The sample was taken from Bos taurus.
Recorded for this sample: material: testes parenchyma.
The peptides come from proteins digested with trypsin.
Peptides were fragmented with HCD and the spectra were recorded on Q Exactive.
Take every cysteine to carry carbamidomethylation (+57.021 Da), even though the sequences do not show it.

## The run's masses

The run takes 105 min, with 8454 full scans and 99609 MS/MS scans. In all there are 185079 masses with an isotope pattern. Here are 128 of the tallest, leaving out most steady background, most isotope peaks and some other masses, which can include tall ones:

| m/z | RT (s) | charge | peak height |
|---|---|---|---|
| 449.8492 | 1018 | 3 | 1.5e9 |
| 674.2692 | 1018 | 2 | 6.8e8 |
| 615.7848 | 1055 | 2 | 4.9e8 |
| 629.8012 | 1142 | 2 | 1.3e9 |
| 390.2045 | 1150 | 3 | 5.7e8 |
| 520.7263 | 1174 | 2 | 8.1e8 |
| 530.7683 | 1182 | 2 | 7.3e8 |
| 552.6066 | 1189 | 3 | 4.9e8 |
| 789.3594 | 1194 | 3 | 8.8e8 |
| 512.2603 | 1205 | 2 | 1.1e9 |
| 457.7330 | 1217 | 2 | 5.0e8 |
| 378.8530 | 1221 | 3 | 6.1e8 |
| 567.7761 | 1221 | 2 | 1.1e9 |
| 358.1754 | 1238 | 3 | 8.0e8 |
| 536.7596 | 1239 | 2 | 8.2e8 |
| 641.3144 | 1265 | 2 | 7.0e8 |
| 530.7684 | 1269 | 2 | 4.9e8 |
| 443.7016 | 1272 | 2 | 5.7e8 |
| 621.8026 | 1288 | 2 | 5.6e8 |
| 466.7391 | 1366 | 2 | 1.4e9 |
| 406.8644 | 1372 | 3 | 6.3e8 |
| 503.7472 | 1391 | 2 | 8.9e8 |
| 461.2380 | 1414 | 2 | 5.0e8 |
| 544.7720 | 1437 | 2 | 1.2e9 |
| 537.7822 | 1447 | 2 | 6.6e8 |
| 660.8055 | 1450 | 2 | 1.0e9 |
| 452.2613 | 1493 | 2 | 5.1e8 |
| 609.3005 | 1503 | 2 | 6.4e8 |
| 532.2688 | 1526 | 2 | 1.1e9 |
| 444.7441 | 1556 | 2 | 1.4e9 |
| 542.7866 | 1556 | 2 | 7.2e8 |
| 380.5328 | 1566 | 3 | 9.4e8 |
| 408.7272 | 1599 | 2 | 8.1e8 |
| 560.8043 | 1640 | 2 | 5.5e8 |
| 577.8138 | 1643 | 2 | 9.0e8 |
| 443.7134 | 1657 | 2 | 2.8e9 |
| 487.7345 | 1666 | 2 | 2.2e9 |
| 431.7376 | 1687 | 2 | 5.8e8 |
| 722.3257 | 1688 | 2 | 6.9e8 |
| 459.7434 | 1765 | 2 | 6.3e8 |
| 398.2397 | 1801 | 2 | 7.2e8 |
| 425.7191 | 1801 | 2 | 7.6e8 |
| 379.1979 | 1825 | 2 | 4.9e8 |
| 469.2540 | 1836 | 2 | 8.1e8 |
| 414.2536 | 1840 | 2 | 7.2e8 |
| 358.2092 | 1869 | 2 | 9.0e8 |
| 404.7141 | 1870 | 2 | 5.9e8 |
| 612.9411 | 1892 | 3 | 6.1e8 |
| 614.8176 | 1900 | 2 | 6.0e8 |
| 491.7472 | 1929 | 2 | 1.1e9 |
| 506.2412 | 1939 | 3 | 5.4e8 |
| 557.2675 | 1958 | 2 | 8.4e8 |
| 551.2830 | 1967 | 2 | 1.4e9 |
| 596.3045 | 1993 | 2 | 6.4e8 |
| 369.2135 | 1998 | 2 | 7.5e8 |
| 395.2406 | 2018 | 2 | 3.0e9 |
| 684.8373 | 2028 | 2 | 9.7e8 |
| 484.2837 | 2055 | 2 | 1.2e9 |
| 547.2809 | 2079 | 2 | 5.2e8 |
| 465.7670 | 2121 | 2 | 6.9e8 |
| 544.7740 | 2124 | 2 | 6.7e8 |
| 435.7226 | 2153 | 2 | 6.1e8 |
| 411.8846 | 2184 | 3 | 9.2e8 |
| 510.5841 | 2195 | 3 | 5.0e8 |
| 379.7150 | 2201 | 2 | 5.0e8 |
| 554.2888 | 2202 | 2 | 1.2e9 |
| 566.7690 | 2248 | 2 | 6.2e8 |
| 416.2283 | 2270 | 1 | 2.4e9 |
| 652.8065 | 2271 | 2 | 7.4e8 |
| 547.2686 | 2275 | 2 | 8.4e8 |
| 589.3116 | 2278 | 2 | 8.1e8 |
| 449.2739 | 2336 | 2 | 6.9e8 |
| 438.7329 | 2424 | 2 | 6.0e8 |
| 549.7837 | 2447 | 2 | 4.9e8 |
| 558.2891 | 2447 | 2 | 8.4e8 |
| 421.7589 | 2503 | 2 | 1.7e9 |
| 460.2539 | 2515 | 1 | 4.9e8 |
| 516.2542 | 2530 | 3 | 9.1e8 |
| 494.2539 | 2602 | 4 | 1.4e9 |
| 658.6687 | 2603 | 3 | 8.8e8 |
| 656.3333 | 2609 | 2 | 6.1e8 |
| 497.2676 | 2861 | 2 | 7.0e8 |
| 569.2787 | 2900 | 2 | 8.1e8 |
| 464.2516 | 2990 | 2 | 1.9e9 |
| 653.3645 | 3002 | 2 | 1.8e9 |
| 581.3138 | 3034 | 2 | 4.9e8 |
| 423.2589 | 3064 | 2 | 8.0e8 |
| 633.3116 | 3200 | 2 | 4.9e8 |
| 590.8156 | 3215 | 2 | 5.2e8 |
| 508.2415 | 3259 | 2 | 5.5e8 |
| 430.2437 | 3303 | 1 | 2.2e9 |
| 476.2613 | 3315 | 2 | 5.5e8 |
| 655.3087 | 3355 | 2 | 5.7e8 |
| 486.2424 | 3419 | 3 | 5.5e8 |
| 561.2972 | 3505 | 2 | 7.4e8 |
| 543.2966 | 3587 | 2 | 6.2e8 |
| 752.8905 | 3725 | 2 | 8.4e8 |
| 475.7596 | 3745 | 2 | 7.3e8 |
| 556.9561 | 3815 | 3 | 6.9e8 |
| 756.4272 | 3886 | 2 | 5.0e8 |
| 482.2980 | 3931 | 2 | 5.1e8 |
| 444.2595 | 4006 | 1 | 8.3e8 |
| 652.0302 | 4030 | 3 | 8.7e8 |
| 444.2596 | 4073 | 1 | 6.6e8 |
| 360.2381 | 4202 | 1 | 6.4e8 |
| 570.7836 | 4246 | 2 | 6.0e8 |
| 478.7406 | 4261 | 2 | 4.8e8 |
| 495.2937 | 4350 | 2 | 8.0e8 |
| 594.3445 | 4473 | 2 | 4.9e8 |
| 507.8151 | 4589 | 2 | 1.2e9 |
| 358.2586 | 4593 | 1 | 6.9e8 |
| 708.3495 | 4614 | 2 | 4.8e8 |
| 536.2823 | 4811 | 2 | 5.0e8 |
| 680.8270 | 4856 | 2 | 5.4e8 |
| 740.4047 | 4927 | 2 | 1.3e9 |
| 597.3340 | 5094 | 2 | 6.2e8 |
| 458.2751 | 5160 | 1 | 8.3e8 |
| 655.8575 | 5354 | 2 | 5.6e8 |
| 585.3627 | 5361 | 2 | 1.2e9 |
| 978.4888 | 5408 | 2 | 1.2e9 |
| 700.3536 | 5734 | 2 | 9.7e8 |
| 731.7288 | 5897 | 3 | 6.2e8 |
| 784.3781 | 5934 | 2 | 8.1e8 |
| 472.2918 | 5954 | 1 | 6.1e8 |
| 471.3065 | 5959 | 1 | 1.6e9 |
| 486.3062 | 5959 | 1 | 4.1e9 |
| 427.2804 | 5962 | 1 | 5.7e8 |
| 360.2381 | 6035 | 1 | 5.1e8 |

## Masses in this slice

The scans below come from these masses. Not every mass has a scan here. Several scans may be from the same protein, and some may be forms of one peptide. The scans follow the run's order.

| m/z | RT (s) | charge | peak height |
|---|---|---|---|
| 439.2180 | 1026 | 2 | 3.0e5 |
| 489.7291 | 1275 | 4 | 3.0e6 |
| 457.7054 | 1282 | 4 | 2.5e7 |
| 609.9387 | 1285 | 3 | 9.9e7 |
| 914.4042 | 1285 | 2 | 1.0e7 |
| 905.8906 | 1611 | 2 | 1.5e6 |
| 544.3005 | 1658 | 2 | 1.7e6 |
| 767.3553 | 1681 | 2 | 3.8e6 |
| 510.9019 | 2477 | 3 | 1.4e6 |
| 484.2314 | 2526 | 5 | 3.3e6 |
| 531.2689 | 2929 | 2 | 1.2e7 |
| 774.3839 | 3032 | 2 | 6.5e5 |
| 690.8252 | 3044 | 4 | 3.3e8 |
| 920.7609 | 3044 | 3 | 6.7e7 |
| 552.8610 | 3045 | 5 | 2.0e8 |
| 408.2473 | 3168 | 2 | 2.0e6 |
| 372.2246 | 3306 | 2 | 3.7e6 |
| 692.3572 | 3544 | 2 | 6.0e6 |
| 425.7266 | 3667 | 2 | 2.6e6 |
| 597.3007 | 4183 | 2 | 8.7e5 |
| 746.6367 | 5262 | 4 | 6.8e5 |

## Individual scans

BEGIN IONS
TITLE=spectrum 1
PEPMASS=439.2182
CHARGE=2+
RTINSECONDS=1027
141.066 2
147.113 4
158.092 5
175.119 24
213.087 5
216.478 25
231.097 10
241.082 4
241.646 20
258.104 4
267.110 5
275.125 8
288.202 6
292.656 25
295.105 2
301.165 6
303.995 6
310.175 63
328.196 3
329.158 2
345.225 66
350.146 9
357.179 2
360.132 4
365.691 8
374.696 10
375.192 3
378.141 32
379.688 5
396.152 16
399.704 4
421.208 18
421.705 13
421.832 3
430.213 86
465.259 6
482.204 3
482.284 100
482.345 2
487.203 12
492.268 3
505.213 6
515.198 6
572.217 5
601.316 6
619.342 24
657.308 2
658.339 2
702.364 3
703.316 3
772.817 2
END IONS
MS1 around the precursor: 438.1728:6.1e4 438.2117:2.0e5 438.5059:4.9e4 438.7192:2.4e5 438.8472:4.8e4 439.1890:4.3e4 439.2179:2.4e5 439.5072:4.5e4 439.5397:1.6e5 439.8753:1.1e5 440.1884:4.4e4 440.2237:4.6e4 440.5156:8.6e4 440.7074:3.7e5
Proposed sequence: EEHHGIR (0.99)
Identified fragments: 158.092 [y1-NH3], 175.119 [y1], 231.097 [a2], 241.082 [b2-H2O], 241.646 [y4^2+], 258.104 [b4-H2O^2+], 267.110 [b4^2+], 275.125 [HH internal], 288.202 [y2], 310.175 [y5^2+], 328.196 [y3-NH3], 345.225 [y3], 365.691 [y6-H2O^2+], 374.696 [y6^2+], 378.141 [b3-H2O], 396.152 [b3], 430.213 [p-H2O^2+], 465.259 [y4-NH3], 482.284 [y4], 515.198 [b4-H2O], 572.217 [b5-H2O], 619.342 [y5], 703.316 [b6]

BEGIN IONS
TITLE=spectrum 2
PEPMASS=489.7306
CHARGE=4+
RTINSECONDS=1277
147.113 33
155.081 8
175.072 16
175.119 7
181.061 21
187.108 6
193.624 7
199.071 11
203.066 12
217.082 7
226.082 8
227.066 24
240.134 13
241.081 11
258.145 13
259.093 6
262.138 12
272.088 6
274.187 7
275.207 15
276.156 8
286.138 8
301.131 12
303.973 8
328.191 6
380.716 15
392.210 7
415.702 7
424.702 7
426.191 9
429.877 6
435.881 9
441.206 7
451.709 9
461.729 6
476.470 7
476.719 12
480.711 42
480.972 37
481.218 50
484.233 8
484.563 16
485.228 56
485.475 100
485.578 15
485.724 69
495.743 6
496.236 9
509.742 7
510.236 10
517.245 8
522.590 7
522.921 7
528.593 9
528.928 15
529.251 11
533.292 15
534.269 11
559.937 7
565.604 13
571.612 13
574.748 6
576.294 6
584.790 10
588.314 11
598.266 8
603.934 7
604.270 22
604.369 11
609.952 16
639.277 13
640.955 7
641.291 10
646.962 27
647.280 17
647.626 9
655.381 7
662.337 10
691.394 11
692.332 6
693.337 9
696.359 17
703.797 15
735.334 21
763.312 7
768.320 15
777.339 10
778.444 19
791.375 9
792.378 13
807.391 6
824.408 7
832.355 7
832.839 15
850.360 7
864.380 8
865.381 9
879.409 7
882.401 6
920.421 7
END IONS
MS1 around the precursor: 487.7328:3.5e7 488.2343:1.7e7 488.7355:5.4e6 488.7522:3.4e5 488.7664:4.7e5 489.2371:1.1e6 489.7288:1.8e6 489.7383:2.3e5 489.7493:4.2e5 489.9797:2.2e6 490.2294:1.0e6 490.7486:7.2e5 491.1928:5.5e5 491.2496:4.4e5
Proposed sequence: QDEEQRLHEEEEEKK (0.99)
Identified fragments: 147.113 [y1], 193.624 [y3-H2O^2+], 226.082 [b2-H2O], 227.066 [b2-NH3], 258.145 [y4-H2O^2+], 275.207 [y2], 441.206 [b7-H2O^2+], 451.709 [y7-H2O^2+], 485.228 [p-H2O^4+], 485.475 [p-NH3^4+], 485.578 [y11^3+], 485.724 [p-NH3^4+ 13C], 509.742 [b8-H2O^2+], 510.236 [b8-NH3^2+], 528.593 [y12^3+], 528.928 [y12^3+ 13C], 529.251 [y8^2+], 533.292 [y4], 571.612 [y13^3+], 574.748 [b9-NH3^2+], 603.934 [b14^3+], 609.952 [y14^3+], 639.277 [b10-NH3^2+], 662.337 [y5], 703.797 [b11-NH3^2+], 768.320 [b6-H2O], 791.375 [y6], 792.378 [y12^2+], 832.355 [b13-H2O^2+], 832.839 [b13-NH3^2+], 882.401 [b7-NH3], 920.421 [y7]

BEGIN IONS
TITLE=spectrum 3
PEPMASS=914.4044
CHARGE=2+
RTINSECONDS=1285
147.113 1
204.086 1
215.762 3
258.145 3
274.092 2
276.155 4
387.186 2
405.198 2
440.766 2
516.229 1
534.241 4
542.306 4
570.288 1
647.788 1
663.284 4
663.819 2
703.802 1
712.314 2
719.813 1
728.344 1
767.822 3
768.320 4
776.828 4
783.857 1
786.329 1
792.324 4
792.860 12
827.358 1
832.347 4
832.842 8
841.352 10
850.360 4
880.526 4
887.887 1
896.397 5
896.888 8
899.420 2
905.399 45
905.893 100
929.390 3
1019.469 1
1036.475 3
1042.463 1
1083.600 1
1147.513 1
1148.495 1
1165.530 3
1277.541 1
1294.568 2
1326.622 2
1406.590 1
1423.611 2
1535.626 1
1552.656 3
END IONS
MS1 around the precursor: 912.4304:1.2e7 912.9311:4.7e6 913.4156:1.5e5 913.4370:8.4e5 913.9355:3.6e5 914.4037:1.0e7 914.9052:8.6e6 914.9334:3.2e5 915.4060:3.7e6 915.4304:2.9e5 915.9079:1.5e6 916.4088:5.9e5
Compared with scan 2, this peptide measures about 128.10 Da lighter. Shared peaks include that scan's y1. Moved by the same mass, divided by the ion's charge: that scan's y4 to 405.198 (y3 here), y5 to 534.241 (y4 here), y6 to 663.284 (y5 here), y7 to 792.324 (y6 here), y12^2+ to 728.344 (y11^2+ here).
Proposed sequence: QDEEQRLHEEEEEK (0.99)
Identified fragments: 147.113 [y1], 258.145 [y2-H2O], 276.155 [y2], 387.186 [y3-H2O], 405.198 [y3], 516.229 [y4-H2O], 534.241 [y4], 647.788 [b10^2+], 663.284 [y5], 663.819 [y10^2+], 703.802 [b11-NH3^2+], 712.314 [b11^2+], 728.344 [y11^2+], 767.822 [b12-H2O^2+], 768.320 [b6-H2O], 776.828 [b12^2+], 783.857 [y12-H2O^2+], 786.329 [b6], 792.324 [y6], 792.860 [y12^2+], 832.347 [b13-H2O^2+], 832.842 [b13-NH3^2+], 841.352 [b13^2+], 899.420 [b7], 905.399 [p-H2O^2+], 905.893 [p-NH3^2+], 929.390 [y7], 1019.469 [b8-NH3], 1036.475 [b8], 1042.463 [y8], 1147.513 [b9-H2O], 1148.495 [b9-NH3], 1165.530 [b9], 1277.541 [b10-NH3], 1294.568 [b10], 1326.622 [y10], 1406.590 [b11-NH3], 1423.611 [b11], 1535.626 [b12-NH3], 1552.656 [b12]

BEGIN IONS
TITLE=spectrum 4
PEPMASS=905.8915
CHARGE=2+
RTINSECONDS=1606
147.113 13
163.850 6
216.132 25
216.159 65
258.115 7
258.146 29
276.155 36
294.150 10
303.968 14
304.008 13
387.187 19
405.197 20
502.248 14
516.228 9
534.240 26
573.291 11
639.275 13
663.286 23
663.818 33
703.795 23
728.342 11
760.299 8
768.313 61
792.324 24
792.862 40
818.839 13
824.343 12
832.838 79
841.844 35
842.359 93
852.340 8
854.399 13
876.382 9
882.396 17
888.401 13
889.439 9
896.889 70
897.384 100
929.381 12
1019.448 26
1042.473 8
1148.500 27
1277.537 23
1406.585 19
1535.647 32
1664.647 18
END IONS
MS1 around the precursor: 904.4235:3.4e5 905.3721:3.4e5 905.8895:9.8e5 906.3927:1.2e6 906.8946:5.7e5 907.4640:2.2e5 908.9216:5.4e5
Relative to scan 3, the neutral mass is about 17.03 Da lighter. Recurring here: that scan's y4, y5, y6, y7, y8, y10^2+, y11^2+ and y12^2+. Shifted by that mass, divided by the ion's charge: that scan's b7 to 882.396, b8 to 1019.448, b9 to 1148.500, b10 to 1277.537, b10^2+ to 639.275.
Proposed sequence: (pyro)-QDEEQRLHEEEEEK (0.99)
Identified fragments: 147.113 [y1], 258.146 [y2-H2O], 276.155 [y2], 387.187 [y3-H2O], 405.197 [y3], 516.228 [y4-H2O], 534.240 [y4], 639.275 [b10^2+], 663.286 [y5], 663.818 [y10^2+], 703.795 [b11^2+], 728.342 [y11^2+], 768.313 [b12^2+], 792.324 [y6], 792.862 [y12^2+], 832.838 [b13^2+], 854.399 [a7], 882.396 [b7], 896.889 [p-H2O^2+], 897.384 [p-NH3^2+], 929.381 [y7], 1019.448 [b8], 1042.473 [y8], 1148.500 [b9], 1277.537 [b10], 1406.585 [b11], 1664.647 [b13]

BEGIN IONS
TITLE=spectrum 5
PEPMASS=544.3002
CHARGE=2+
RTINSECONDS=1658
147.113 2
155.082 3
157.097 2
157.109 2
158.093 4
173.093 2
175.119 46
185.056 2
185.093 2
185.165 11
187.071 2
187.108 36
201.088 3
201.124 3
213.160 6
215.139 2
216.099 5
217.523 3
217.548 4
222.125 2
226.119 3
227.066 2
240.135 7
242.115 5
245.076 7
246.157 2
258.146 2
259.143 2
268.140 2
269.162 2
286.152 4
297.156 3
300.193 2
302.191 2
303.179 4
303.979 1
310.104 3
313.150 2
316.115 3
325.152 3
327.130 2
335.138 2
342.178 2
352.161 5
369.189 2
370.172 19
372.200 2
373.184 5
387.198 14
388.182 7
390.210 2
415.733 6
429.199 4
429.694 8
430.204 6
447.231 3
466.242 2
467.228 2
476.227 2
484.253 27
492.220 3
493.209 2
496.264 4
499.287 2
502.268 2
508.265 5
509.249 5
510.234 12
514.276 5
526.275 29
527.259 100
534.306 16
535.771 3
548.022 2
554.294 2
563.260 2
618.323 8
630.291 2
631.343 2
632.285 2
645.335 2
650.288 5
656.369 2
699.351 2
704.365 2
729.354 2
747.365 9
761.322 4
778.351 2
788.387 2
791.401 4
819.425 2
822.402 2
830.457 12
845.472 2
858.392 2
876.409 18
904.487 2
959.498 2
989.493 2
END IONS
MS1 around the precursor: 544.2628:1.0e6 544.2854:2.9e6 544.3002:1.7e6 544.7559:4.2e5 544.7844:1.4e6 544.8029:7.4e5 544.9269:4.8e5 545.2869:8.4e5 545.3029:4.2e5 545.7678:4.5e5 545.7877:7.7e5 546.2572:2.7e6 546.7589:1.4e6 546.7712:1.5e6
Proposed sequence: KEPAQPPAHL (0.90)
Identified fragments: 240.135 [b2-H2O], 258.146 [b2], 269.162 [y2], 415.733 [y8^2+], 534.306 [y5], 554.294 [b5], 645.335 [y6-NH3], 830.457 [y8], 959.498 [y9]
Probable co-eluting peptide: VLEEGSVEAR, charge 2, m/z 544.78; its peaks: 175.119 [y1], 213.160 [b2], 246.157 [y2], 618.323 [y6], 747.365 [y7], 876.409 [y8], 989.493 [y9]

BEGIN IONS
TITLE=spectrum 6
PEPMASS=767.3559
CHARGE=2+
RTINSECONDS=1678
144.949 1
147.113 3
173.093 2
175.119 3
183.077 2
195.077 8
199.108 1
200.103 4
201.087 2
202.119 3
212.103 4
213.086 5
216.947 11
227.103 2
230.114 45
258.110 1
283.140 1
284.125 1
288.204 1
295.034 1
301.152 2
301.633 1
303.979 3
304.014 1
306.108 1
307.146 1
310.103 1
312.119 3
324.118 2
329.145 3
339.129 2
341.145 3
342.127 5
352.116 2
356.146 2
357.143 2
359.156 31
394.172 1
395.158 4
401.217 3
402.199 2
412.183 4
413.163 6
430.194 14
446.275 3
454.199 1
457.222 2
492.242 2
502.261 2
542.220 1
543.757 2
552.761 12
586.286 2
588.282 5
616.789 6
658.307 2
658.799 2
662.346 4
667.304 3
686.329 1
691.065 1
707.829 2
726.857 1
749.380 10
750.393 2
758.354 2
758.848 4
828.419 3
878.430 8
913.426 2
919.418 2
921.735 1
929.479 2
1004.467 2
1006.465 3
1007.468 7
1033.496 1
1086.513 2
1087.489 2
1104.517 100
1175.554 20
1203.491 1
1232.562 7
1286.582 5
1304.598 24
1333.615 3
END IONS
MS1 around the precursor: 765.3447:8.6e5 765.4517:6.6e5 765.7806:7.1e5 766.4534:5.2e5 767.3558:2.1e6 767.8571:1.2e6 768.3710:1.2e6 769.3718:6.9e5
Proposed sequence: TQEAPEESSESALR (0.99)
Identified fragments: 173.093 [EA-CO internal], 175.119 [y1], 183.077 [EA-H2O internal], 199.108 [PE-CO internal], 201.087 [EA internal], 202.119 [a2], 212.103 [b2-H2O], 213.086 [b2-NH3], 227.103 [PE internal], 230.114 [b2], 258.110 [QE internal], 288.204 [y2], 329.145 [QEA internal], 341.145 [b3-H2O], 342.127 [b3-NH3], 356.146 [PEE internal], 359.156 [b3], 402.199 [a4], 412.183 [b4-H2O], 413.163 [b4-NH3], 430.194 [b4], 446.275 [y4], 543.757 [y10-H2O^2+], 552.761 [y10^2+], 588.282 [y11^2+], 662.346 [y6], 707.829 [y13-H2O^2+], 749.380 [y7], 758.354 [p-H2O^2+], 758.848 [p-NH3^2+], 878.430 [y8], 1007.468 [y9], 1086.513 [y10-H2O], 1087.489 [y10-NH3], 1104.517 [y10], 1175.554 [y11], 1286.582 [y12-H2O], 1304.598 [y12]

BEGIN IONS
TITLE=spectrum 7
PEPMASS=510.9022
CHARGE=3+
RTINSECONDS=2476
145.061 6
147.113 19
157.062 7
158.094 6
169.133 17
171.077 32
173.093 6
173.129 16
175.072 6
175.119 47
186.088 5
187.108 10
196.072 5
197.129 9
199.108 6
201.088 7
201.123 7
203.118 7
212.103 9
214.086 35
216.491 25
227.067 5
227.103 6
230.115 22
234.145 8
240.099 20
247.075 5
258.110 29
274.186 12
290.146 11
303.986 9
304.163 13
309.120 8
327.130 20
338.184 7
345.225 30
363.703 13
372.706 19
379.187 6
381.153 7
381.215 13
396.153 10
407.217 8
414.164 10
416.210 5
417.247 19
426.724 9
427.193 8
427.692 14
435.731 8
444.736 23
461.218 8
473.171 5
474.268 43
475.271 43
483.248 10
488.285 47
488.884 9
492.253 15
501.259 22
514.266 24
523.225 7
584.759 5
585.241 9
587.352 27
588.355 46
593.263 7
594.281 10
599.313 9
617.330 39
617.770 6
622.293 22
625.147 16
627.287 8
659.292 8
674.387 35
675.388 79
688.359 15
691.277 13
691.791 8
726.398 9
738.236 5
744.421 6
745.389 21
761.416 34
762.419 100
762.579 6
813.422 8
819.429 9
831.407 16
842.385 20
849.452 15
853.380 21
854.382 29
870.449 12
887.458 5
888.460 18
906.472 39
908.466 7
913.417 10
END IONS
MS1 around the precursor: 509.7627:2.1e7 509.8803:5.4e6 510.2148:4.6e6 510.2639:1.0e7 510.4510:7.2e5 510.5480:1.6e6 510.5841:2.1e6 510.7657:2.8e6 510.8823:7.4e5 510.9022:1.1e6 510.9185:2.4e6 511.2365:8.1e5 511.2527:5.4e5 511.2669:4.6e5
Proposed sequence: EDVCPVFDHSPTK (0.60) or EEEQM(ox)HLEALER isolated at M+1 (0.15)
Identified fragments for the first candidate: 147.113 [y1], 227.067 [b2-H2O], 416.210 [y7^2+], 514.266 [y9^2+], 594.281 [y10^2+], 831.407 [y7]

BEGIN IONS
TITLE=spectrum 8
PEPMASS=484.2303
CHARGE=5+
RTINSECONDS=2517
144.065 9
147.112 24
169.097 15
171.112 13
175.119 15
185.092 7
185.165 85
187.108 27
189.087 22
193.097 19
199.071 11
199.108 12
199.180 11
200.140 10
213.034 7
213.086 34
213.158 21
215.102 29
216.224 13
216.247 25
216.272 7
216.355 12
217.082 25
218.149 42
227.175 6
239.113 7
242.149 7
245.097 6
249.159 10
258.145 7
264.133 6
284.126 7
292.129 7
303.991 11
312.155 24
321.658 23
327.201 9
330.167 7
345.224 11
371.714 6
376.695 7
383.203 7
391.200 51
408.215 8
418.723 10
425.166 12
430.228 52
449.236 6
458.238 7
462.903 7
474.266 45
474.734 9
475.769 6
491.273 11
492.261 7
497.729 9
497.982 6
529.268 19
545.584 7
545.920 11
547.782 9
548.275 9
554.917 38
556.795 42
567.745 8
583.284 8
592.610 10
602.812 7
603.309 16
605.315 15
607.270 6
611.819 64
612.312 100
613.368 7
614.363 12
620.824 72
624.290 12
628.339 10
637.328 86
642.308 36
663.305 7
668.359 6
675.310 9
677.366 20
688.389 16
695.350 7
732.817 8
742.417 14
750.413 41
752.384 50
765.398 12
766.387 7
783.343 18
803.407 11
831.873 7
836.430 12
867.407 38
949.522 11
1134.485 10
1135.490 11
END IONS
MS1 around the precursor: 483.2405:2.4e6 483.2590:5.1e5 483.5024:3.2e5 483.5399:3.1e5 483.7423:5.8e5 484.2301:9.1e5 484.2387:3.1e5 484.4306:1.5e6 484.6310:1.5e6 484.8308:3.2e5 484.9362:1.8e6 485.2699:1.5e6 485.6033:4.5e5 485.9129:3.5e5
Proposed sequence: PTDSKPEDWDKPEHIPDPDAK (0.70)
Identified fragments: 147.112 [y1], 171.112 [a2], 199.108 [b2], 200.140 [y2-H2O], 218.149 [y2], 321.658 [y6^2+], 430.228 [y4], 554.917 [b14^3+], 592.610 [b15^3+], 642.308 [y6], 663.305 [b17^3+], 831.873 [b14^2+]

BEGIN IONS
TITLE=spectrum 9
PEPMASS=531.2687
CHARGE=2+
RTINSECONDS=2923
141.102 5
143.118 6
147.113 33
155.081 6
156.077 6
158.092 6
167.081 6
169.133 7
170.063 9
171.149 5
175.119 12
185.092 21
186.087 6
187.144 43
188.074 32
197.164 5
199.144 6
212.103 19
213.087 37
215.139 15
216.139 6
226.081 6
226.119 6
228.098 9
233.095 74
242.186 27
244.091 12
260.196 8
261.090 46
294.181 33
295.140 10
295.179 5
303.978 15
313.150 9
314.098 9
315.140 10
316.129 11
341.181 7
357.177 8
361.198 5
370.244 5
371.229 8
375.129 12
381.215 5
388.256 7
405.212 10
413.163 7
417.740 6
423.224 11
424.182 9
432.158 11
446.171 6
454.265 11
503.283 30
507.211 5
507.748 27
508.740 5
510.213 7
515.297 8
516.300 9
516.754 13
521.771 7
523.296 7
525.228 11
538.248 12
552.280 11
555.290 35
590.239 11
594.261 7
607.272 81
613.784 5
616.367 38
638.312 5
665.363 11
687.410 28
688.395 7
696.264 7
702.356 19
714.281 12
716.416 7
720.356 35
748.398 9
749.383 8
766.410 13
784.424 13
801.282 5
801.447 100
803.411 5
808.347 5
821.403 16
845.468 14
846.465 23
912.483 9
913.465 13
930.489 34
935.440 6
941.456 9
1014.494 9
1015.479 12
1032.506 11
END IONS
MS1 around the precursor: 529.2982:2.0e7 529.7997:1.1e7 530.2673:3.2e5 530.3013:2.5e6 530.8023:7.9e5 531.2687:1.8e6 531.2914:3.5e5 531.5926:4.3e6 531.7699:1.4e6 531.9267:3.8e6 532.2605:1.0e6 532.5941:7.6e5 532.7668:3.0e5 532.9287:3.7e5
Proposed sequence: MENALDQLK (0.99)
Identified fragments: 147.113 [y1], 233.095 [a2], 242.186 [y2-H2O], 260.196 [y2], 261.090 [b2], 357.177 [LDQ internal], 370.244 [y3-H2O], 371.229 [y3-NH3], 388.256 [y3], 446.171 [b4], 503.283 [y4], 616.367 [y5], 687.410 [y6], 784.424 [y7-NH3], 801.447 [y7], 912.483 [y8-H2O], 913.465 [y8-NH3], 930.489 [y8]

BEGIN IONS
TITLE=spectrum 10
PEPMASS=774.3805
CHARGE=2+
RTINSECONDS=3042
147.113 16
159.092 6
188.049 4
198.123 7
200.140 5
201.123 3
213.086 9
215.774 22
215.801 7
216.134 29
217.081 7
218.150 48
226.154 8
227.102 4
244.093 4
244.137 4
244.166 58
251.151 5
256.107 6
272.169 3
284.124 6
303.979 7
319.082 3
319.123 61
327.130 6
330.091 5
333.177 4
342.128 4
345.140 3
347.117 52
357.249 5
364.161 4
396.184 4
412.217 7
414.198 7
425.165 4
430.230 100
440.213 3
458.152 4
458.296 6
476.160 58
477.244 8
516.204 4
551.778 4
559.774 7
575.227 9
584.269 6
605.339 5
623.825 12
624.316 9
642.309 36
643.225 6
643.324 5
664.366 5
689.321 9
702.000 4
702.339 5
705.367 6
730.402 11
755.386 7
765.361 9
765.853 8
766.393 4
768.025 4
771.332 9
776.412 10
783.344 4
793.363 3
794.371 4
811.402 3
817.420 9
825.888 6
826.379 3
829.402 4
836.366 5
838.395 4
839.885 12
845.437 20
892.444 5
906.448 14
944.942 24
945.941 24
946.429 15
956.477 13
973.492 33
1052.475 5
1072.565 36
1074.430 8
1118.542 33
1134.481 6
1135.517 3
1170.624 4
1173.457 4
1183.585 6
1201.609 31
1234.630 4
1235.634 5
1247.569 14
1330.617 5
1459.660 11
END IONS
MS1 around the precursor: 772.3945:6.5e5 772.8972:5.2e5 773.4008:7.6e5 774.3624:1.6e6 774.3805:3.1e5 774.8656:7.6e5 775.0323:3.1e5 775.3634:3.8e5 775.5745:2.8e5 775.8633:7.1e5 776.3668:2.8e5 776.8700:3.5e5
Proposed sequence: WDKPEHIPDPDAK (0.99)
Identified fragments: 147.113 [y1], 159.092 [imm(W)], 200.140 [y2-H2O], 201.123 [y2-NH3], 218.150 [y2], 284.124 [PDA internal], 333.177 [y3], 364.161 [PEH internal], 412.217 [y4-H2O], 425.165 [PDPD internal], 430.230 [y4], 477.244 [PEHI internal], 623.825 [y11^2+], 642.309 [y6], 689.321 [PEHIPD internal], 793.363 [b6], 906.448 [b7], 1330.617 [b11]

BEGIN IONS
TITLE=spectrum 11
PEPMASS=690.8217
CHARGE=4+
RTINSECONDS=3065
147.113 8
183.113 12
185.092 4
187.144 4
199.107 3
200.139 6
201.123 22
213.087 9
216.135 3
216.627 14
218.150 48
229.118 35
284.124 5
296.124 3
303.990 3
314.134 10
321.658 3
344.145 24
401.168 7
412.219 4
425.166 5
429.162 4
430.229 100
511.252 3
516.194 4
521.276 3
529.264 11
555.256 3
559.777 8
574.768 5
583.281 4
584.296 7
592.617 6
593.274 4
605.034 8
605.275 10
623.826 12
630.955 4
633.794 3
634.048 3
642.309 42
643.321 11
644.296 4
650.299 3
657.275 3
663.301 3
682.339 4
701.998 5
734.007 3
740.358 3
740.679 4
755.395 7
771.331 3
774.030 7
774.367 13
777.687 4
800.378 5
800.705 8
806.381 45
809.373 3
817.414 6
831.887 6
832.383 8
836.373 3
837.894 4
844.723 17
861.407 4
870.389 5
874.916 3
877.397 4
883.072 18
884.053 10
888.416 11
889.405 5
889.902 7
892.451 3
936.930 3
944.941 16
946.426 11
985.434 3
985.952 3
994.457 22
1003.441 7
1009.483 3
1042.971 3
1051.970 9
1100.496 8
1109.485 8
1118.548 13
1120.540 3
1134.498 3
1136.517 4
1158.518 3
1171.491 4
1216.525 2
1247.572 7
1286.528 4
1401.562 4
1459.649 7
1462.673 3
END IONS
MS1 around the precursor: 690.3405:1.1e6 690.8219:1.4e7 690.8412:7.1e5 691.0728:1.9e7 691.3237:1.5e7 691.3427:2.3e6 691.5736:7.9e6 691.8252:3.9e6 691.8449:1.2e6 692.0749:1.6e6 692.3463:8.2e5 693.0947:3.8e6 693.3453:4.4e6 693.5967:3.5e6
Relative to scan 10, this peptide measures about 1212.51 Da heavier. Recurring here: scan 10's y1, y2, y4, y6 and y11^2+.
Proposed sequence: IDDPTDSKPEDWDKPEHIPDPDAK (0.99)
Identified fragments: 147.113 [y1], 185.092 [DP-CO internal], 199.107 [PT internal], 200.139 [y2-H2O], 201.123 [a2], 213.087 [DP internal], 216.135 [SK internal], 218.150 [y2], 229.118 [b2], 284.124 [PDA internal], 296.124 [DPT-H2O internal], 314.134 [DPT internal], 321.658 [y6^2+], 344.145 [b3], 401.168 [PTDS internal], 412.219 [y4-H2O], 425.166 [PDPD internal], 429.162 [DDPT internal], 430.229 [y4], 511.252 [y9^2+], 529.264 [PTDSK internal], 559.777 [y10^2+], 605.034 [y21^4+], 623.826 [y11^2+], 633.794 [y22^4+], 634.048 [y22^4+ 13C], 642.309 [y6], 657.275 [b6], 701.998 [y18^3+], 755.395 [y7], 771.331 [PEDWDK internal], 774.030 [y20^3+], 774.367 [y20^3+ 13C], 777.687 [b20^3+], 806.381 [y21^3+], 831.887 [y14^2+], 832.383 [y14^2+ 13C], 844.723 [y22^3+], 870.389 [b15^2+], 883.072 [y23^3+], 892.451 [y8], 944.941 [y16^2+], 1003.441 [b17^2+], 1118.548 [y10]

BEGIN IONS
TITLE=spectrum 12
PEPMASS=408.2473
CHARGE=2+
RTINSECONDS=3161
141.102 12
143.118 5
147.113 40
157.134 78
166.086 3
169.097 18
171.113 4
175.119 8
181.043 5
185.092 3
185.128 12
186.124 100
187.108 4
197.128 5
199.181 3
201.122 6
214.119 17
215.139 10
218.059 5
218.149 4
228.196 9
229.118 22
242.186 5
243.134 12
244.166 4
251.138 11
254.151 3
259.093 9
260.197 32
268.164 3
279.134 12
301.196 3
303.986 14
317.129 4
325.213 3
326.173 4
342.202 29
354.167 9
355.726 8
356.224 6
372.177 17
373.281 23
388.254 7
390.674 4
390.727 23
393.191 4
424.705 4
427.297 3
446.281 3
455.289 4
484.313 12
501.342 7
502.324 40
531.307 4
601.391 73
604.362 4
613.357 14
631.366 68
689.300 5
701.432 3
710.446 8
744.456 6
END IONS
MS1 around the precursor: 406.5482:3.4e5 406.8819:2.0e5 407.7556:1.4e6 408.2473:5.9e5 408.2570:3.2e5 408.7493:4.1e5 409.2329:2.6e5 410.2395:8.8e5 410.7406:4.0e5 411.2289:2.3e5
Proposed sequence: AIEELLK (0.70) or ALEELLK (0.25)
Identified fragments for the first candidate: 147.113 [y1], 157.134 [a2], 185.128 [b2], 242.186 [y2-H2O], 260.197 [y2], 354.167 [IEE-H2O internal], 372.177 [IEE internal], 373.281 [y3], 484.313 [y4-H2O], 502.324 [y4], 613.357 [y5-H2O], 631.366 [y5], 744.456 [y6]

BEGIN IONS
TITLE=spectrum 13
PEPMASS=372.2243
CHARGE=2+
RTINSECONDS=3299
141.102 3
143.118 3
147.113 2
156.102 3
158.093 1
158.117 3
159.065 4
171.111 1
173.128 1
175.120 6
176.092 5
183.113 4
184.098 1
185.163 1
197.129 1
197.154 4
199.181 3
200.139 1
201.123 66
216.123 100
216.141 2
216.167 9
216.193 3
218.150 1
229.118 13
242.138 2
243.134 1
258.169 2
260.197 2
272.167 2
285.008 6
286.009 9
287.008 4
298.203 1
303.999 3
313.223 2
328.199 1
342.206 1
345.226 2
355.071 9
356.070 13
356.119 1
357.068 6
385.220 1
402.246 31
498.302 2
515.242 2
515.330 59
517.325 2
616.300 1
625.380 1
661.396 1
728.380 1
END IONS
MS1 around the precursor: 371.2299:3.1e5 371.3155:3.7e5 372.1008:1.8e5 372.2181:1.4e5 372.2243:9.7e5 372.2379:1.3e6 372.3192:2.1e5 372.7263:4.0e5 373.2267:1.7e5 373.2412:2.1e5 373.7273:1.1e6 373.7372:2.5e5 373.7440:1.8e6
Proposed sequence: DIIGGIR (0.40) or DILGGIR (0.40)
Identified fragments for the first candidate: 143.118 [IG-CO internal], 158.093 [y1-NH3], 171.111 [IG internal], 175.120 [y1], 201.123 [a2], 229.118 [b2], 258.169 [y5^2+], 328.199 [y3-NH3], 342.206 [b3], 345.226 [y3], 385.220 [y4-NH3], 402.246 [y4], 498.302 [y5-NH3], 515.330 [y5]

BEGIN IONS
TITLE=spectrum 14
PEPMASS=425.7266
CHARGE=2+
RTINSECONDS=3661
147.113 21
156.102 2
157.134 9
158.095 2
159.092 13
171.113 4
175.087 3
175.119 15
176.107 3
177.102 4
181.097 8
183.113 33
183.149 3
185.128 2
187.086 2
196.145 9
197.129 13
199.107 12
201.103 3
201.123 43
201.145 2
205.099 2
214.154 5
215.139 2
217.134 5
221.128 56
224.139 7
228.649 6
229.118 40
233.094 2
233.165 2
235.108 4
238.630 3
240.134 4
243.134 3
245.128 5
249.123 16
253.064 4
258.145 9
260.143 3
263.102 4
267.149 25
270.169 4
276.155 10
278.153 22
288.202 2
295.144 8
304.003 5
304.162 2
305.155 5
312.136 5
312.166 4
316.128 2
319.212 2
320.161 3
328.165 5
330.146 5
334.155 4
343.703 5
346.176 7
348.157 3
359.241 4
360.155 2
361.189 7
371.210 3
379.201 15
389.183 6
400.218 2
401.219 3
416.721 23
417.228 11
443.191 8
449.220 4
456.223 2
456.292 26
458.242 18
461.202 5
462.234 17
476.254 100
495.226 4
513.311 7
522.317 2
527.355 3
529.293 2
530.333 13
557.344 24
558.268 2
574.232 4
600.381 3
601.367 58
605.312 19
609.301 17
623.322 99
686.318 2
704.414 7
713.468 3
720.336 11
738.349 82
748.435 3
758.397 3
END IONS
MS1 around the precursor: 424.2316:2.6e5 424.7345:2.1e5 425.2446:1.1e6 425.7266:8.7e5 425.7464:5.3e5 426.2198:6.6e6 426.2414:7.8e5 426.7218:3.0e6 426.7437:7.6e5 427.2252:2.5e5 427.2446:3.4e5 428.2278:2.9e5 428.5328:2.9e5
Proposed sequence: none found

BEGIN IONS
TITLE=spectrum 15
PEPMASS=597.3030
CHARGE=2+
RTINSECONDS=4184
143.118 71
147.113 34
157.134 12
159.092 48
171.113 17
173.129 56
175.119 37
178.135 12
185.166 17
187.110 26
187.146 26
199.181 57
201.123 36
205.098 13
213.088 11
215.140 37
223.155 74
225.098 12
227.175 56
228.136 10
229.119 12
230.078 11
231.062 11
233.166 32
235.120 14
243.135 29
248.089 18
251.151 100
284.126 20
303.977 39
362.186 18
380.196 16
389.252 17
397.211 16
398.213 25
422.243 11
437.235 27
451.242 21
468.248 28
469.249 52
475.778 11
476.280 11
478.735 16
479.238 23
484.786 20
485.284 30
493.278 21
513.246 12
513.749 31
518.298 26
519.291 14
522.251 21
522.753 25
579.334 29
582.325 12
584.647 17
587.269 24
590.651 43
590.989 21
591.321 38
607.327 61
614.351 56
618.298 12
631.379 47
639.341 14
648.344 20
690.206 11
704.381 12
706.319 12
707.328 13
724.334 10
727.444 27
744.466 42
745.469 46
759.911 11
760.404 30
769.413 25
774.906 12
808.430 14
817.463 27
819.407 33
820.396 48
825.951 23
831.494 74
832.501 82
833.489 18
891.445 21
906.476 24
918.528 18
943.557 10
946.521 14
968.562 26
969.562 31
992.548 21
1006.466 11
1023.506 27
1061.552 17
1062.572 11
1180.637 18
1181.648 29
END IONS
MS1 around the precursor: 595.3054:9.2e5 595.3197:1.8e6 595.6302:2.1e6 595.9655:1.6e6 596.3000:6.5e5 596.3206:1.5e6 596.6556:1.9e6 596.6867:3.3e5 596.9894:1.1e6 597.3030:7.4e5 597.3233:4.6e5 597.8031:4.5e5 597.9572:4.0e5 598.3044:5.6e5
Proposed sequence: GIWIHPEIDN (0.99)
Identified fragments: 143.118 [a2], 159.092 [imm(W)], 171.113 [b2], 230.078 [y2-H2O], 231.062 [y2-NH3], 248.089 [y2], 587.269 [y5], 607.327 [b5], 704.381 [b6], 706.319 [y6-H2O], 724.334 [y6], 819.407 [y7-H2O], 820.396 [y7-NH3], 918.528 [a8], 946.521 [b8], 1006.466 [y8-NH3], 1023.506 [y8], 1061.552 [b9]

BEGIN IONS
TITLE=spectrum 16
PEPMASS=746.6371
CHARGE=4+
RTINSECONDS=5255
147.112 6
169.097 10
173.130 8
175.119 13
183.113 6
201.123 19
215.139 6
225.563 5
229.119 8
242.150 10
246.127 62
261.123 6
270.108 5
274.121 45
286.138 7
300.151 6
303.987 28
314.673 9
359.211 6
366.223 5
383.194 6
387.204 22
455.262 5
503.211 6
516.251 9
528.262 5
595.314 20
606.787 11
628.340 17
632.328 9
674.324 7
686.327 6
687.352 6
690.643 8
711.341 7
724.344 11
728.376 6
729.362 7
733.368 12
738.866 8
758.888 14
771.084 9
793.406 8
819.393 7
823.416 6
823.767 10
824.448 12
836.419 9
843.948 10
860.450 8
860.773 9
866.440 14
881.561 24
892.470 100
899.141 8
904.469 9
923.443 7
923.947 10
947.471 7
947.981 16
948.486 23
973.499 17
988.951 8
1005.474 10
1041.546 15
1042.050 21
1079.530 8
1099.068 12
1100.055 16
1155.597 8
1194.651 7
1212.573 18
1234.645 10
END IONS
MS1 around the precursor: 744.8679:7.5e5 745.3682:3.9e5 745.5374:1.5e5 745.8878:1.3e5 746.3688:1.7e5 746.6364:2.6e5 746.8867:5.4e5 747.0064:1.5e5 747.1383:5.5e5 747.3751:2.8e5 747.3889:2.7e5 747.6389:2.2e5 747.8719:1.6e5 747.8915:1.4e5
Proposed sequence: CLIEGTIDGLQPGLHGLHVHQFGDLTR (0.90)
Identified fragments: 175.119 [y1], 201.123 [ID-CO internal], 215.139 [TI internal], 229.119 [ID internal], 242.150 [LQ internal], 246.127 [a2], 274.121 [b2], 286.138 [IDG internal], 359.211 [a3], 387.204 [b3], 516.251 [b4], 528.262 [y9-NH3^2+], 595.314 [y16^3+], 674.324 [b6], 758.888 [y13^2+], 819.393 [y7-NH3], 823.416 [y23^3+], 836.419 [y7], 843.948 [y15^2+], 866.440 [y24^3+], 892.470 [y16^2+], 947.471 [b18-H2O^2+], 947.981 [b18-NH3^2+], 948.486 [b18-NH3^2+ 13C], 973.499 [y8], 1041.546 [y19^2+], 1042.050 [y19^2+ 13C], 1099.068 [y20^2+], 1155.597 [y21^2+], 1234.645 [y23^2+]

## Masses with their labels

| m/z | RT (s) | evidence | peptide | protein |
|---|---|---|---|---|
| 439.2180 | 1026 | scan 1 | EEHHGIR | TALDO1 |
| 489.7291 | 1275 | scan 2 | QDEEQRLHEEEEEKK | CALR |
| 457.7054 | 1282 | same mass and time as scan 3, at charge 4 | QDEEQRLHEEEEEK | CALR |
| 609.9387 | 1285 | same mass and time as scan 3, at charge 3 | QDEEQRLHEEEEEK | CALR |
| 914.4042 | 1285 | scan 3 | QDEEQRLHEEEEEK | CALR |
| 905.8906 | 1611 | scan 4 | (pyro)-QDEEQRLHEEEEEK | CALR |
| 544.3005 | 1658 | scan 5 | KEPAQPPAHL | CCS |
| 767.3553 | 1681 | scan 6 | TQEAPEESSESALR | PTPN2 |
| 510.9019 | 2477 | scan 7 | EDVCPVFDHSPTK (uncertain) | PTPN2, if the peptide is right |
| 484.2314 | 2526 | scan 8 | PTDSKPEDWDKPEHIPDPDAK (uncertain) | CALR, if the peptide is right |
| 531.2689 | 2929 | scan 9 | MENALDQLK | TALDO1 |
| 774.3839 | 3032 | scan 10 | WDKPEHIPDPDAK | CALR |
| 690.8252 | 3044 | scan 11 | IDDPTDSKPEDWDKPEHIPDPDAK | CALR |
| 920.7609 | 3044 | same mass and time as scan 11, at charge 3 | IDDPTDSKPEDWDKPEHIPDPDAK | CALR |
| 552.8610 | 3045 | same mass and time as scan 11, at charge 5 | IDDPTDSKPEDWDKPEHIPDPDAK | CALR |
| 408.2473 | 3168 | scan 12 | AIEELLK (I or L uncertain) | POLR1D |
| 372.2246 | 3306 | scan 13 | DIIGGIR (I or L uncertain) | GMPR2 |
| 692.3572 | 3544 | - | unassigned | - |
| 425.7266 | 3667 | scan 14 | unassigned | - |
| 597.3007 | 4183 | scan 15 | GIWIHPEIDN | CALR |
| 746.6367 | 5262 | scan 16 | CLIEGTIDGLQPGLHGLHVHQFGDLTR | CCS |

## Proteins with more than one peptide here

- Scans 1 and 9: 2 peptides of Transaldolase (TALDO1, Q2TBL6). These scans cover residues 11-19 and 157-163 of its 337 residues.
- Scans 2, 3, 4, 10, 11 and 15: 5 peptides of Calreticulin (CALR, P52193). These scans cover residues 225-248, 287-296 and 361-375 of its 417 residues. Scan 8 may belong here too.
- Scans 5 and 16: 2 peptides of Superoxide dismutase [Cu-Zn] (CCS, A0AAA9TPX1). These scans cover residues 134-160 and 286-295 of its 295 residues.